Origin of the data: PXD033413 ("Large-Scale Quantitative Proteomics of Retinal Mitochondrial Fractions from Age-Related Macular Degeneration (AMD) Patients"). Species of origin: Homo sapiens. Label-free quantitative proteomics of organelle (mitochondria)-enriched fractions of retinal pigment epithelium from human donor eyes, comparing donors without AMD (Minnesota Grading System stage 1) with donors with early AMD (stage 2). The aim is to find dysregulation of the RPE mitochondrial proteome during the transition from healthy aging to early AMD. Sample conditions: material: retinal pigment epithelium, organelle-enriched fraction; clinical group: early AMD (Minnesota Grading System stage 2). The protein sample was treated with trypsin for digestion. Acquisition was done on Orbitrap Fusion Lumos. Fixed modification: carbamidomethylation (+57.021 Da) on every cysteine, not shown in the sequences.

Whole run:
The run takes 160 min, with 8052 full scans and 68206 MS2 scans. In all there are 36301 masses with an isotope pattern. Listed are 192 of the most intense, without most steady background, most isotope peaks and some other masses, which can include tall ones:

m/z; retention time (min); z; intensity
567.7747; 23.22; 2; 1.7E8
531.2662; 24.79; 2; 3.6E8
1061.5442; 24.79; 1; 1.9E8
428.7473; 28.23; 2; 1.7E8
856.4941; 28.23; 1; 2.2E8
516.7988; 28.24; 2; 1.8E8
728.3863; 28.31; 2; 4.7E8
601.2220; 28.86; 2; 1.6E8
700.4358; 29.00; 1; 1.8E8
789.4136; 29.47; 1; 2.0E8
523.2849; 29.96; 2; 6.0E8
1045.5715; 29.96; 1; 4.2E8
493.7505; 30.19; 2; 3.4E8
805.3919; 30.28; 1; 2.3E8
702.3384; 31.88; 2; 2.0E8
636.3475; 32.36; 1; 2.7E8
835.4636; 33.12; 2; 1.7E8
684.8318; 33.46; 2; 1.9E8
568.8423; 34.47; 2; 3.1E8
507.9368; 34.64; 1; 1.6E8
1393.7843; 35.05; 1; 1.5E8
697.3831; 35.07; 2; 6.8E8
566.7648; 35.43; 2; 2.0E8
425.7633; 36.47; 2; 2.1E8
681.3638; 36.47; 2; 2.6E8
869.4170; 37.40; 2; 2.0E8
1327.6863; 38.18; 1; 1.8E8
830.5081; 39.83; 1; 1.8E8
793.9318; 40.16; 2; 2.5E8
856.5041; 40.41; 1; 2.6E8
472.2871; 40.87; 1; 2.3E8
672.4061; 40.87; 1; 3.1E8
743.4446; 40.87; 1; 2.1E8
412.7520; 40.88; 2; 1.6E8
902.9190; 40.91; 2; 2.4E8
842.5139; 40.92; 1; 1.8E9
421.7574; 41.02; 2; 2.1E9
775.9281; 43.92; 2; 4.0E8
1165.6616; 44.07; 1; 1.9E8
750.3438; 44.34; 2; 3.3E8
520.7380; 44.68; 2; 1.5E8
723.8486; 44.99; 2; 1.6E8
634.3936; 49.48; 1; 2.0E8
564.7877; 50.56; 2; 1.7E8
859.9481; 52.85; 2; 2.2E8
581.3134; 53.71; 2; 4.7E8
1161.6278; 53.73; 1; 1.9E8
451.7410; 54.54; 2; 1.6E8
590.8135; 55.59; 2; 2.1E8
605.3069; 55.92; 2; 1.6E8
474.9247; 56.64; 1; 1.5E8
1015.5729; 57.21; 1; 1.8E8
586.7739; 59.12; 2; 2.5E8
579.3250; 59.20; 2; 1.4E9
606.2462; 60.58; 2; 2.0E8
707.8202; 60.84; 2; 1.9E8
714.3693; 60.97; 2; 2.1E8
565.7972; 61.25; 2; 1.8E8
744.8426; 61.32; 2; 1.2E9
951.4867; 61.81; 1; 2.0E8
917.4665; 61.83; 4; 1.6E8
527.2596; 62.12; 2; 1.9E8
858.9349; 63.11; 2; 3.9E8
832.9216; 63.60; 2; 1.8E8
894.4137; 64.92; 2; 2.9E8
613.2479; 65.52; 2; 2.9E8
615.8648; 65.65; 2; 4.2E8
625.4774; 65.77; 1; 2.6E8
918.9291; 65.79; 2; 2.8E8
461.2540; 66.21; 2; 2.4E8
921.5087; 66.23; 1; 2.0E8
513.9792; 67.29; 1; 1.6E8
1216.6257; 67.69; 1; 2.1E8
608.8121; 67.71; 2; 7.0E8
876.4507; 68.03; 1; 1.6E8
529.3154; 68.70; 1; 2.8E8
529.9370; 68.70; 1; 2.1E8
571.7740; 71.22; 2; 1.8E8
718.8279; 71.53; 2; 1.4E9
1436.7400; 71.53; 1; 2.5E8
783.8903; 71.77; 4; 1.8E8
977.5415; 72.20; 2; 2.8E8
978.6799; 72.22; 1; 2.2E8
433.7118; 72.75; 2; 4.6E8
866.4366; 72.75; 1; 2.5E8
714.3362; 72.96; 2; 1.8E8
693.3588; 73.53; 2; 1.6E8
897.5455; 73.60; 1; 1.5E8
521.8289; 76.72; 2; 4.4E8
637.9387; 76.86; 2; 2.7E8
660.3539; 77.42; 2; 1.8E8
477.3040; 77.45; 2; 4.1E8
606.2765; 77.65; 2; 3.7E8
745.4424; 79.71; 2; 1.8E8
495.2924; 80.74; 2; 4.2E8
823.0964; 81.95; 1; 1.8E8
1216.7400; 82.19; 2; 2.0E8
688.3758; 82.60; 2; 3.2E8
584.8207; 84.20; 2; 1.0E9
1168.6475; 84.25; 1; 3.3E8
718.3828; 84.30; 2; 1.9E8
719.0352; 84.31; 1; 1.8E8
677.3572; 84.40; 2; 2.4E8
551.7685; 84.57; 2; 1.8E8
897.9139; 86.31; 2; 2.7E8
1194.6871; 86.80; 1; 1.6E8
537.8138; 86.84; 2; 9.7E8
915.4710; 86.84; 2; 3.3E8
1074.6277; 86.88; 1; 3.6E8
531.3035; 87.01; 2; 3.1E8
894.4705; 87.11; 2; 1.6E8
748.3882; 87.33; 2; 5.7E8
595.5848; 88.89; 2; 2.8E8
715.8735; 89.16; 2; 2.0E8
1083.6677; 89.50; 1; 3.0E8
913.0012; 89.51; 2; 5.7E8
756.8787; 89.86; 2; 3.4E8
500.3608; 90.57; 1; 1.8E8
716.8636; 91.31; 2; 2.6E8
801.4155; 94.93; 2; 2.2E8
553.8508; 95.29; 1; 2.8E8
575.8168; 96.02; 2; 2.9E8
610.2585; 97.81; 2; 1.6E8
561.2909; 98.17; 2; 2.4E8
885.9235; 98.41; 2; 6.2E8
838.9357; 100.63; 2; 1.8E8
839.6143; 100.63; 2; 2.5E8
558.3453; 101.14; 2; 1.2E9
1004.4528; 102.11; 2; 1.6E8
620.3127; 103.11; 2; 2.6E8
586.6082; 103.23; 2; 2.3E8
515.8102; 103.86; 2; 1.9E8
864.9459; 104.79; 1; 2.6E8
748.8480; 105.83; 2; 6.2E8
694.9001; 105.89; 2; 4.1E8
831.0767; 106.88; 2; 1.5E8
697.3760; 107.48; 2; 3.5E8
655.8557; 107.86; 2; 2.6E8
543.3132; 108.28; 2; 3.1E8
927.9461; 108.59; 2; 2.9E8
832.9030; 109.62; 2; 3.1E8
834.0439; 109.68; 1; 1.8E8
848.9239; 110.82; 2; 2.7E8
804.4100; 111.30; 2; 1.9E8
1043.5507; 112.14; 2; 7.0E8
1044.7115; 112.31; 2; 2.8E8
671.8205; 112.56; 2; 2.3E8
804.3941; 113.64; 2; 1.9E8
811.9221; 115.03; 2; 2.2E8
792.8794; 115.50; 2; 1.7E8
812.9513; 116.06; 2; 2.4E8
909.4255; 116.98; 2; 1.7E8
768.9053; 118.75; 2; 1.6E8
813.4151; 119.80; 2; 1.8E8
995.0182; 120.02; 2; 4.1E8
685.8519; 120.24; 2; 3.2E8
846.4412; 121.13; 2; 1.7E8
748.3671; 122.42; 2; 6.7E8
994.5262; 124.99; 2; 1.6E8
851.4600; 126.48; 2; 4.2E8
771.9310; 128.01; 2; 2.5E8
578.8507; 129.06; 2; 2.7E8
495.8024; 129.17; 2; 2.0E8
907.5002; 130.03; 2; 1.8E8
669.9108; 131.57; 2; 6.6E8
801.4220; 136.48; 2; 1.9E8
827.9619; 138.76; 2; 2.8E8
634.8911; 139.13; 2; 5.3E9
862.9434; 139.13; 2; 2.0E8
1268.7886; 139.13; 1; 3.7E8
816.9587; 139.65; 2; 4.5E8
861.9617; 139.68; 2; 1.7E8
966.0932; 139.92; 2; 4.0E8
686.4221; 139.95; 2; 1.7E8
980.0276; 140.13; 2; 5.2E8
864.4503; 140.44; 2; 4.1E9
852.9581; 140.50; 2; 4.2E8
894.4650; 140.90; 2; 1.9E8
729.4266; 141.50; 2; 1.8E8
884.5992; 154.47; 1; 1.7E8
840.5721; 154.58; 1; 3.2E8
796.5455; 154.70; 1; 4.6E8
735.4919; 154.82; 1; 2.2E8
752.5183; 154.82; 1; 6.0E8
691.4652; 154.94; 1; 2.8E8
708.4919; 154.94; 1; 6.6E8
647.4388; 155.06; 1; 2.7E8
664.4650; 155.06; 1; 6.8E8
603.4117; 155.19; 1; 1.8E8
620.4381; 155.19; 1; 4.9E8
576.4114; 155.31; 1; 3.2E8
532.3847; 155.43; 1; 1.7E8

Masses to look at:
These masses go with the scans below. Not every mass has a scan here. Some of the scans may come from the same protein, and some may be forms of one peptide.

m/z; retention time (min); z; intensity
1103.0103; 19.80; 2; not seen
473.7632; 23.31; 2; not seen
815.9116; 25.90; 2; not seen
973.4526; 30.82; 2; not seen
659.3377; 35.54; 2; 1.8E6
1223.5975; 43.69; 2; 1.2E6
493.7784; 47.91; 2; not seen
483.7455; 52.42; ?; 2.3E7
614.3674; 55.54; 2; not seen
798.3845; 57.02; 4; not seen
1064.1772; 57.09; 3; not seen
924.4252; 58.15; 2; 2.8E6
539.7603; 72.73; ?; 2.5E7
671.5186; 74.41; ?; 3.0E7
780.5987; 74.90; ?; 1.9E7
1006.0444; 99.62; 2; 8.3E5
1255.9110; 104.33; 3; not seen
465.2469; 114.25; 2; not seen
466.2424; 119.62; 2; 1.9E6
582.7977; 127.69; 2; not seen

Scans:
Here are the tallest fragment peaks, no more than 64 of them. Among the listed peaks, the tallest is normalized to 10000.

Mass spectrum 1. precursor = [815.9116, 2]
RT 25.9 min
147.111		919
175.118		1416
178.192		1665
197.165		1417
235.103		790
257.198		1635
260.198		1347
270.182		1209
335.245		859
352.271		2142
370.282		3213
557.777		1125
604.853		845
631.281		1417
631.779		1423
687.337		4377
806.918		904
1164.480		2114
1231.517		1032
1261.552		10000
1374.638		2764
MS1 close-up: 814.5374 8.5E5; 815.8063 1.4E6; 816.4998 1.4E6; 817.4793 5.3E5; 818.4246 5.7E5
Matches:
  KKLPSEDDEAEELK	fairly confident
Peaks accounted for: [(147.111, "y1"), (260.198, "y2"), (1164.480, "y10"), (1261.552, "y11"), (631.281, "y11²⁺"), (1374.638, "y12"), (257.198, "b2"), (370.282, "b3"), (352.271, "b3-H2O"), (806.918, "precursor-H2O²⁺"), (631.779, "y11²⁺ 13C")]

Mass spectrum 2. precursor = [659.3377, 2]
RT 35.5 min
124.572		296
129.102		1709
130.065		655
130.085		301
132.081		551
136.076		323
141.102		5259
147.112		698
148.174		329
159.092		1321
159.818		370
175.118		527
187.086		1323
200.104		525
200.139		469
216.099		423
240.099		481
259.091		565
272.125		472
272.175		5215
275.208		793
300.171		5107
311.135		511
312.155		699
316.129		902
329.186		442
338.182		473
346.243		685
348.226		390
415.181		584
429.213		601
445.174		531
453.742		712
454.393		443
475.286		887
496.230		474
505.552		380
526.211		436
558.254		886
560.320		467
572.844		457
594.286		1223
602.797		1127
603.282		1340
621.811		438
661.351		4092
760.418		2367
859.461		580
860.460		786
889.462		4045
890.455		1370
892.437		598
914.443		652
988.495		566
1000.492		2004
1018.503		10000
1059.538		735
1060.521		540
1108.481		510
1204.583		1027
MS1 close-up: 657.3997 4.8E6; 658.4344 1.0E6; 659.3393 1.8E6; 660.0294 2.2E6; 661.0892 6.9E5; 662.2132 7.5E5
Matches:
  LWEEVGEEAKK	confident
Peaks accounted for: [(147.112, "y1"), (275.208, "y2"), (346.243, "y3"), (475.286, "y4"), (661.351, "y6"), (760.418, "y7"), (889.462, "y8"), (1018.503, "y9"), (1204.583, "y10"), (602.797, "y10²⁺"), (300.171, "b2"), (429.213, "b3"), (558.254, "b4"), (129.102, "y1-H2O"), (130.085, "y1-NH3"), (1000.492, "y9-H2O"), (594.286, "y10-NH3²⁺"), (272.175, "a2"), (200.139, "int(AK)"), (259.091, "int(EE)"), (316.129, "int(WE)"), (415.181, "int(EEVG)"), (445.174, "int(WEE)"), (159.092, "W immonium")]

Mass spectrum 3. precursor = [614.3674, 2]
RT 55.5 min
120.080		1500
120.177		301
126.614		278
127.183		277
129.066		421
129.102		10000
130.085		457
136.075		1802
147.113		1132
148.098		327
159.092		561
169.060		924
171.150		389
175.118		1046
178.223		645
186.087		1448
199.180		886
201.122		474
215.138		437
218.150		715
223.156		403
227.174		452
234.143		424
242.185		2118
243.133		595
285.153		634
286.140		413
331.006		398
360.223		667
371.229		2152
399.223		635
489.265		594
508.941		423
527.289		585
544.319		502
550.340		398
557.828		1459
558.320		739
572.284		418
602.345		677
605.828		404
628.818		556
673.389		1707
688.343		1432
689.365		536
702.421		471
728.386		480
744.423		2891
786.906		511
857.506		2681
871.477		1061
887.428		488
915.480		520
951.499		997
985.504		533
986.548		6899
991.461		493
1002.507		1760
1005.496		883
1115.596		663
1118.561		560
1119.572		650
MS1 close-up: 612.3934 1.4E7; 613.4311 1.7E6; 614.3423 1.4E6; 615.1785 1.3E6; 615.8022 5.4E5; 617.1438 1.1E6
Matches:
  LKELAALEAAAK	confident
Peaks accounted for: [(147.113, "y1"), (218.150, "y2"), (360.223, "y4"), (489.265, "y5"), (602.345, "y6"), (673.389, "y7"), (744.423, "y8"), (857.506, "y9"), (986.548, "y10"), (557.828, "y11²⁺"), (242.185, "b2"), (371.229, "b3"), (129.102, "y1-H2O"), (130.085, "y1-NH3"), (201.122, "y2-NH3")]

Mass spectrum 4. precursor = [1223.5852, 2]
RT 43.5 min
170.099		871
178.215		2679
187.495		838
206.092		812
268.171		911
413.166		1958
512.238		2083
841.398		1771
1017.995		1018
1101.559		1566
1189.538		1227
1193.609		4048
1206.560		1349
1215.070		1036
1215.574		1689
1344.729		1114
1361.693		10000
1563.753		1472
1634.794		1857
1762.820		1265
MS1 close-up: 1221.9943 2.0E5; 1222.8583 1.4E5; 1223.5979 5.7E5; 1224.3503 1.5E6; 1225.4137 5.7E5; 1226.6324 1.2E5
Matches:
  DEPAVATGAASDPAPPGRPQEMGPK	fairly confident
Peaks accounted for: [(1193.609, "y11"), (1361.693, "y13"), (1563.753, "y15"), (1634.794, "y16"), (1762.820, "y18"), (1101.559, "y23²⁺"), (413.166, "b4"), (512.238, "b5"), (1215.070, "precursor-NH3²⁺"), (1215.574, "precursor-NH3²⁺ 13C")]

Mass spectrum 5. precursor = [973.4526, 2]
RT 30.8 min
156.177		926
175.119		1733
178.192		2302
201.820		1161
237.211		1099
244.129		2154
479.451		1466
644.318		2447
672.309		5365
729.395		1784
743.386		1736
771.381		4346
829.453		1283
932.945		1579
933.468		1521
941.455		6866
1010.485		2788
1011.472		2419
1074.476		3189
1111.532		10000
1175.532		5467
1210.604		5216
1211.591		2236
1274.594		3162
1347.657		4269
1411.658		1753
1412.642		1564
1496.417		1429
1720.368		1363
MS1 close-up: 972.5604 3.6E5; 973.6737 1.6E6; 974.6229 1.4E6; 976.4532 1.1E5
Matches:
  SGVYQHVTGEM[Oxidation]MGGHAIR	tentative
  SGVYQHVTGEMM[Oxidation]GGHAIR	tentative
Peaks accounted for, taking the likeliest candidate: [(175.119, "y1"), (1074.476, "y10"), (1175.532, "y11"), (1274.594, "y12"), (1411.658, "y13"), (244.129, "b3"), (672.309, "b6"), (771.381, "b7"), (1010.485, "y10-CH4SO"), (1111.532, "y11-CH4SO"), (1210.604, "y12-CH4SO"), (1347.657, "y13-CH4SO"), (644.318, "a6"), (743.386, "a7"), (941.455, "precursor-CH4SO²⁺")]

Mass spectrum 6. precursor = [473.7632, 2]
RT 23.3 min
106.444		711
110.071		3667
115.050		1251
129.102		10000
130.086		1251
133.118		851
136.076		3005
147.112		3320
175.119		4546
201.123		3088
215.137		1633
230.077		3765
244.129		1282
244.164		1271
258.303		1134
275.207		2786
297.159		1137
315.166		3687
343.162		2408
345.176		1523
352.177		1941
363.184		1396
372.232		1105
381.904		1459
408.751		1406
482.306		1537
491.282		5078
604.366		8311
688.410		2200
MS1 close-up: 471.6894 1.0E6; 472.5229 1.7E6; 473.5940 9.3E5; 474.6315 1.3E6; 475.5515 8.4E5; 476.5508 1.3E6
Matches:
  GGDIITDKK	confident
Peaks accounted for: [(147.112, "y1"), (275.207, "y2"), (491.282, "y4"), (604.366, "y5"), (115.050, "b2"), (230.077, "b3"), (343.162, "b4"), (129.102, "y1-H2O"), (130.086, "y1-NH3"), (315.166, "a4"), (345.176, "int(TDK)")]

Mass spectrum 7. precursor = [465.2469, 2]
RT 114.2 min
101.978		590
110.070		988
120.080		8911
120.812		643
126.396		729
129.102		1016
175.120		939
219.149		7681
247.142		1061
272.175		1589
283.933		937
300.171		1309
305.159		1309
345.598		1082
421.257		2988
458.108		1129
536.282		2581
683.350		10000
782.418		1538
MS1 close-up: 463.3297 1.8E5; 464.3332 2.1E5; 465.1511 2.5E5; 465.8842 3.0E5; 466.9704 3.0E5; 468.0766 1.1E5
Matches:
  FVFDVFR	confident
Peaks accounted for: [(175.120, "y1"), (421.257, "y3"), (536.282, "y4"), (683.350, "y5"), (782.418, "y6"), (247.142, "b2"), (305.159, "y2-NH3"), (219.149, "a2"), (120.080, "F immonium")]

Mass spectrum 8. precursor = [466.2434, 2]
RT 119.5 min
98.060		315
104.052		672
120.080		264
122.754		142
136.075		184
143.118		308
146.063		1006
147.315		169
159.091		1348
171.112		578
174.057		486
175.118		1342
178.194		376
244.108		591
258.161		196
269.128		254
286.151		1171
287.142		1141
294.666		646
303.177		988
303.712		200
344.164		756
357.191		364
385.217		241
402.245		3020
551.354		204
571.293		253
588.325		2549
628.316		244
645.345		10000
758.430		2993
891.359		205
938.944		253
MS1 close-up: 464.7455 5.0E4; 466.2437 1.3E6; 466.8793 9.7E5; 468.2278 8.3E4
Matches:
  [Acetyl]-MLGWVQR	confident
Peaks accounted for: [(175.118, "y1"), (303.177, "y2"), (402.245, "y3"), (588.325, "y4"), (294.666, "y4²⁺"), (645.345, "y5"), (758.430, "y6"), (174.057, "b1"), (287.142, "b2"), (344.164, "b3"), (286.151, "y2-NH3"), (385.217, "y3-NH3"), (571.293, "y4-NH3"), (628.316, "y5-NH3"), (269.128, "b2-H2O"), (146.063, "a1"), (143.118, "int(LG-CO)"), (171.112, "int(LG)"), (244.108, "int(GW)"), (357.191, "int(LGW)"), (104.052, "M immonium"), (159.091, "W immonium")]

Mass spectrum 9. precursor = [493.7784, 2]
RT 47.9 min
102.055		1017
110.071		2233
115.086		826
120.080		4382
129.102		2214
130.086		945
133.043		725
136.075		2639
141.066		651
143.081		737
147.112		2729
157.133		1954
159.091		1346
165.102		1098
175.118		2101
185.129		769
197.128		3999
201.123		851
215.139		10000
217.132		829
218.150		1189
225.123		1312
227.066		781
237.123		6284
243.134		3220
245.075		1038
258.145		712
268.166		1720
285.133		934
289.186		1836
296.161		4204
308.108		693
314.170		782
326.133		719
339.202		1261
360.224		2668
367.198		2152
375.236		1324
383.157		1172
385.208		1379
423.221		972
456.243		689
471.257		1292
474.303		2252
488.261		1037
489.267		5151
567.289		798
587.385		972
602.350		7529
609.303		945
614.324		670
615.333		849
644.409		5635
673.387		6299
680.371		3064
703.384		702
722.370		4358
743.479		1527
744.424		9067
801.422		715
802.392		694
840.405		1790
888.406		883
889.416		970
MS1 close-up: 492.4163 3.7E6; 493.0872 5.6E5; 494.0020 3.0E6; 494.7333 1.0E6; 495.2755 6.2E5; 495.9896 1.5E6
Compared with scan 3, this peptide measures about 241.18 Da lighter. Shared peaks include that scan's y1, y2, y4, y5, y6, y7 and y8.
Matches:
  ELAALEAAAK	confident
Peaks accounted for: [(147.112, "y1"), (218.150, "y2"), (289.186, "y3"), (360.224, "y4"), (489.267, "y5"), (602.350, "y6"), (673.387, "y7"), (744.424, "y8"), (243.134, "b2"), (314.170, "b3"), (385.208, "b4"), (129.102, "y1-H2O"), (130.086, "y1-NH3"), (201.123, "y2-NH3"), (471.257, "y5-H2O"), (225.123, "b2-H2O"), (296.161, "b3-H2O"), (367.198, "b4-H2O"), (102.055, "a1"), (215.139, "a2"), (115.086, "int(AA-CO)"), (143.081, "int(AA)"), (157.133, "int(LA-CO)"), (185.129, "int(LA)")]
Apparently also in the isolation window: EDVGLVVTR (2+, m/z 494.28): y1 175.118, b2 245.075, y3 375.236, y4 474.303, y5 587.385, y6 644.409, y7 743.479

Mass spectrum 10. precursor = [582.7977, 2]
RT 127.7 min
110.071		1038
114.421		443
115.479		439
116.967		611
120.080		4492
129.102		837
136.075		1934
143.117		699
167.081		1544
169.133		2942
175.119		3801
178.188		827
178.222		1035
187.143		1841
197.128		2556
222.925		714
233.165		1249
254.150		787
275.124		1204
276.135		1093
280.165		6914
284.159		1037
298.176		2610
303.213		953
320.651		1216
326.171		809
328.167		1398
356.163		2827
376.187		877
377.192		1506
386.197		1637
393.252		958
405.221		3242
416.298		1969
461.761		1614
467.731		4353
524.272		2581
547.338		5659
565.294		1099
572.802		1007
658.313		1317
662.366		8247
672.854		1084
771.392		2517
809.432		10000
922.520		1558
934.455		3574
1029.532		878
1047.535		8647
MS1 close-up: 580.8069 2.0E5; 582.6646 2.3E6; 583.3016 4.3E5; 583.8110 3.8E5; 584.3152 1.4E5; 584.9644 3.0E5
Matches:
  [Gln->pyro-Glu]-QMIFDMLKR	confident
Peaks accounted for: [(175.119, "y1"), (303.213, "y2"), (416.298, "y3"), (547.338, "y4"), (662.366, "y5"), (809.432, "y6"), (405.221, "y6²⁺"), (922.520, "y7"), (461.761, "y7²⁺"), (356.163, "b3"), (328.167, "a3"), (376.187, "int(IFD)"), (120.080, "F immonium")]

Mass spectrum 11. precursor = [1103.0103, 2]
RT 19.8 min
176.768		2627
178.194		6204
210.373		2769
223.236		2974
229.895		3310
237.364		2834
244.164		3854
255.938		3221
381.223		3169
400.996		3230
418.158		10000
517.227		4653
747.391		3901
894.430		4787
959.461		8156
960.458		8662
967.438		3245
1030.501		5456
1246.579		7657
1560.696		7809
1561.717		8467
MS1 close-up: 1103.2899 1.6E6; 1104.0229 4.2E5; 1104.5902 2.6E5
Matches:
  SSQDVKGEEGSAAPDQHTHPK	fairly confident
Peaks accounted for: [(244.164, "y2"), (381.223, "y3"), (747.391, "y6"), (959.461, "y8"), (1030.501, "y9"), (1560.696, "y15"), (894.430, "y17²⁺"), (418.158, "b4"), (517.227, "b5"), (1246.579, "b13"), (960.458, "y8 13C")]

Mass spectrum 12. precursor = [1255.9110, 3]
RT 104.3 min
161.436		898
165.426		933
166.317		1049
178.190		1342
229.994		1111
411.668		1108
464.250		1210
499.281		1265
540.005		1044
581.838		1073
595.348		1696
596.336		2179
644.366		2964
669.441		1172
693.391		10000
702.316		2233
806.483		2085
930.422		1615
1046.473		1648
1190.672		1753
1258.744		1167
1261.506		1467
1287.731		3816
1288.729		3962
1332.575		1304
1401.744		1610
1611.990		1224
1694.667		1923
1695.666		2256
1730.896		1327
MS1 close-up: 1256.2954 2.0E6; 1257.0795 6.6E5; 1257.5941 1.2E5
Matches:
  [Gln->pyro-Glu]-QHPEVQVEDTDADSCPLMAEENPPSTVLPPPSPAK	fairly confident
Peaks accounted for: [(499.281, "y5"), (596.336, "y6"), (693.391, "y7"), (806.483, "y8"), (1190.672, "y12"), (1287.731, "y13"), (644.366, "y13²⁺"), (1730.896, "y17"), (702.316, "b6"), (930.422, "b8"), (1332.575, "b12"), (1694.667, "b15"), (1288.729, "y13 13C"), (1695.666, "b15 13C")]

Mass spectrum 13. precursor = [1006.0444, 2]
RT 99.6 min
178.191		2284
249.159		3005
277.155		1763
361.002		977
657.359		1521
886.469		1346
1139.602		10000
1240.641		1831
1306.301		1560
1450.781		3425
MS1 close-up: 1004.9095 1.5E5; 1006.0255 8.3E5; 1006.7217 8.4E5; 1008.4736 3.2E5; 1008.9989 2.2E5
Matches:
  YILGNPLTPGVTQGPQIDK	fairly confident
Peaks accounted for: [(657.359, "y6"), (886.469, "y8"), (1139.602, "y11"), (1240.641, "y12"), (1450.781, "y14"), (277.155, "b2"), (249.159, "a2")]

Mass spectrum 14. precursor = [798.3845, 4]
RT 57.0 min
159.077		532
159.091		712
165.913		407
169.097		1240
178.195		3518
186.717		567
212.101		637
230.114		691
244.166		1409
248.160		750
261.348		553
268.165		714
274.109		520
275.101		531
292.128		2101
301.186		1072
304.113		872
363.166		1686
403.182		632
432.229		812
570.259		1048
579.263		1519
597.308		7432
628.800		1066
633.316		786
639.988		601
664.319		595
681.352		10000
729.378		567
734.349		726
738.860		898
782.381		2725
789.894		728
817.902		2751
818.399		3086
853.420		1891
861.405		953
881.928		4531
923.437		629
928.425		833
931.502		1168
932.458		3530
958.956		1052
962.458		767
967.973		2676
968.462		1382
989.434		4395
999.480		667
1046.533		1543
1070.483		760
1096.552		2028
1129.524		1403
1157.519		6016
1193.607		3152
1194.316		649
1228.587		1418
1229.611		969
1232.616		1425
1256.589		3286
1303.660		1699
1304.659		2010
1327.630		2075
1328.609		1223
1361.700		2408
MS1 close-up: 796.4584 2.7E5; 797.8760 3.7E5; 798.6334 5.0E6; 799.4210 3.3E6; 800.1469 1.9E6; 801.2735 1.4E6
Compared with scan 4, this peptide measures about 744.35 Da heavier. Shared peaks include scan 4's y11 and y13. Shifted by that mass: that scan's b4 to 1157.519 (b10 here), b5 to 1256.589 (b11 here).
Matches:
  SSEVWRDEPAVATGAASDPAPPGRPQEMGPK	confident
Peaks accounted for: [(244.166, "y2"), (301.186, "y3"), (432.229, "y4"), (1096.552, "y10"), (1193.607, "y11"), (597.308, "y11²⁺"), (1361.700, "y13"), (681.352, "y13²⁺"), (738.860, "y14²⁺"), (782.381, "y15²⁺"), (817.902, "y16²⁺"), (853.420, "y17²⁺"), (881.928, "y18²⁺"), (932.458, "y19²⁺"), (967.973, "y20²⁺"), (304.113, "b3"), (403.182, "b4"), (989.434, "b8"), (1157.519, "b10"), (579.263, "b10²⁺"), (1256.589, "b11"), (628.800, "b11²⁺"), (1327.630, "b12"), (664.319, "b12²⁺"), (923.437, "y19-H2O²⁺"), (958.956, "y20-H2O²⁺"), (570.259, "b10-H2O²⁺"), (734.349, "b14-H2O²⁺"), (1129.524, "a10"), (1228.587, "a11"), (159.077, "int(TG)"), (169.097, "int(PA)"), (212.101, "int(ATG-H2O)"), (230.114, "int(ATG)"), (268.165, "int(PAV)"), (159.091, "W immonium"), (818.399, "y16²⁺ 13C")]

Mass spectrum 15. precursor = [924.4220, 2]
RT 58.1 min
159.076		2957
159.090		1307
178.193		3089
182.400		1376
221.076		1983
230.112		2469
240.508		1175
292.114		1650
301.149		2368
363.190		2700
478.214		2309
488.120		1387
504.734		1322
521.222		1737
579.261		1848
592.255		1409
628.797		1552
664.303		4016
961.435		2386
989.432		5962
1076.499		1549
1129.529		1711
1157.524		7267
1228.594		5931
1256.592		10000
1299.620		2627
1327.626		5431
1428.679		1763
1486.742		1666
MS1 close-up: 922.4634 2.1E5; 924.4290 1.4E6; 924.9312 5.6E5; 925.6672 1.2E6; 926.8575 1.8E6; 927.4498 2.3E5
Compared with scan 14, the neutral mass is about 1342.68 Da lighter. Recurring here: scan 14's b8, b10, b10²⁺, b11, b11²⁺ and b12.
Matches:
  SSEVWRDEPAVATGAASD	fairly confident
Peaks accounted for: [(221.076, "y2"), (292.114, "y3"), (521.222, "y6"), (592.255, "y7"), (989.432, "b8"), (1157.524, "b10"), (579.261, "b10²⁺"), (1256.592, "b11"), (628.797, "b11²⁺"), (1327.626, "b12"), (1428.679, "b13"), (961.435, "a8"), (1129.529, "a10"), (1228.594, "a11"), (159.076, "int(TG)"), (230.112, "int(ATG)"), (301.149, "int(ATGA)"), (159.090, "W immonium")]

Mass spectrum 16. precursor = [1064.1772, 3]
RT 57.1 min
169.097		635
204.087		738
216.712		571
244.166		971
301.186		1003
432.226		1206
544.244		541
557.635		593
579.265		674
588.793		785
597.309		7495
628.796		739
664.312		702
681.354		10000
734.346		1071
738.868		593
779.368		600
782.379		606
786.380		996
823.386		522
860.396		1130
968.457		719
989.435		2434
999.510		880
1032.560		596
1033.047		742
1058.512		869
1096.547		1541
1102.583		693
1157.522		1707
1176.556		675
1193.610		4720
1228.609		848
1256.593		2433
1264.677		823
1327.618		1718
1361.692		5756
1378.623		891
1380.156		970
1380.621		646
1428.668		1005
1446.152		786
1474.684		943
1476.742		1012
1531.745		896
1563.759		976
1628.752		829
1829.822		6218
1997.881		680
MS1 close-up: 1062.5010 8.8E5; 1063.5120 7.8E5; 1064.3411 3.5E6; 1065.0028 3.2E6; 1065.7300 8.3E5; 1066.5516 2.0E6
The same neutral mass as scan 14, in a different charge state and at about the same time. The peaks in common include that scan's y4, y10, y11, y11²⁺, y13, y13²⁺, y14²⁺ and y15²⁺.
Matches:
  SSEVWRDEPAVATGAASDPAPPGRPQEMGPK	confident
Peaks accounted for: [(244.166, "y2"), (301.186, "y3"), (432.226, "y4"), (786.380, "y7"), (999.510, "y9"), (1096.547, "y10"), (1193.610, "y11"), (597.309, "y11²⁺"), (1361.692, "y13"), (681.354, "y13²⁺"), (1476.742, "y14"), (738.868, "y14²⁺"), (1563.759, "y15"), (782.379, "y15²⁺"), (860.396, "b7"), (989.435, "b8"), (1157.522, "b10"), (579.265, "b10²⁺"), (1256.593, "b11"), (628.796, "b11²⁺"), (1327.618, "b12"), (664.312, "b12²⁺"), (1428.668, "b13"), (1829.822, "b18"), (1380.156, "b27²⁺"), (544.244, "y5-NH3"), (588.793, "y11-NH3²⁺"), (734.346, "b14-H2O²⁺"), (1058.512, "precursor-NH3³⁺"), (169.097, "int(PA)")]

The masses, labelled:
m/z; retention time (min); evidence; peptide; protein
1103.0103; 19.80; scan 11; SSQDVKGEEGSAAPDQHTHPK; CNGB1
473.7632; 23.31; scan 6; GGDIITDKK; CNGB1
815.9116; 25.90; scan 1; KKLPSEDDEAEELK; CNGB1
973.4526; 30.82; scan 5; SGVYQHVTGEM[Oxidation]MGGHAIR (site uncertain); CTSB
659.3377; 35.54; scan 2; LWEEVGEEAKK; CNGB1
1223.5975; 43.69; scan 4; DEPAVATGAASDPAPPGRPQEMGPK; CNGB1
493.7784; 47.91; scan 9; ELAALEAAAK; CNGB1
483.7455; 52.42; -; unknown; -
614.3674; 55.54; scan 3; LKELAALEAAAK; CNGB1
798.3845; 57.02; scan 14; SSEVWRDEPAVATGAASDPAPPGRPQEMGPK; CNGB1
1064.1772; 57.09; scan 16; SSEVWRDEPAVATGAASDPAPPGRPQEMGPK; CNGB1
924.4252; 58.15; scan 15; SSEVWRDEPAVATGAASD; CNGB1
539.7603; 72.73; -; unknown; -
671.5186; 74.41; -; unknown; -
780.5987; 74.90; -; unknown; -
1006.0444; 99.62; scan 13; YILGNPLTPGVTQGPQIDK; ALDH1A1
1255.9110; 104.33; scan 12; [Gln->pyro-Glu]-QHPEVQVEDTDADSCPLMAEENPPSTVLPPPSPAK; CNGB1
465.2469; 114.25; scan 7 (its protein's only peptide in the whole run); FVFDVFR; UAP1L1 (rests on one peptide)
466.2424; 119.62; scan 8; [Acetyl]-MLGWVQR; CNGB1
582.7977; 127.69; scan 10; [Gln->pyro-Glu]-QMIFDMLKR; CNGB1

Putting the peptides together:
- Scans 1, 2, 3, 4, 6, 8, 9, 10, 11, 12, 14, 15 and 16: 12 peptides of Cyclic nucleotide-gated channel beta-1 (CNGB1, Q14028). These scans cover residues 1-7, 176-206, 405-415, 463-497, 513-526, 718-726, 969-977, 1136-1147 and 1157-1177 of its 1251 residues.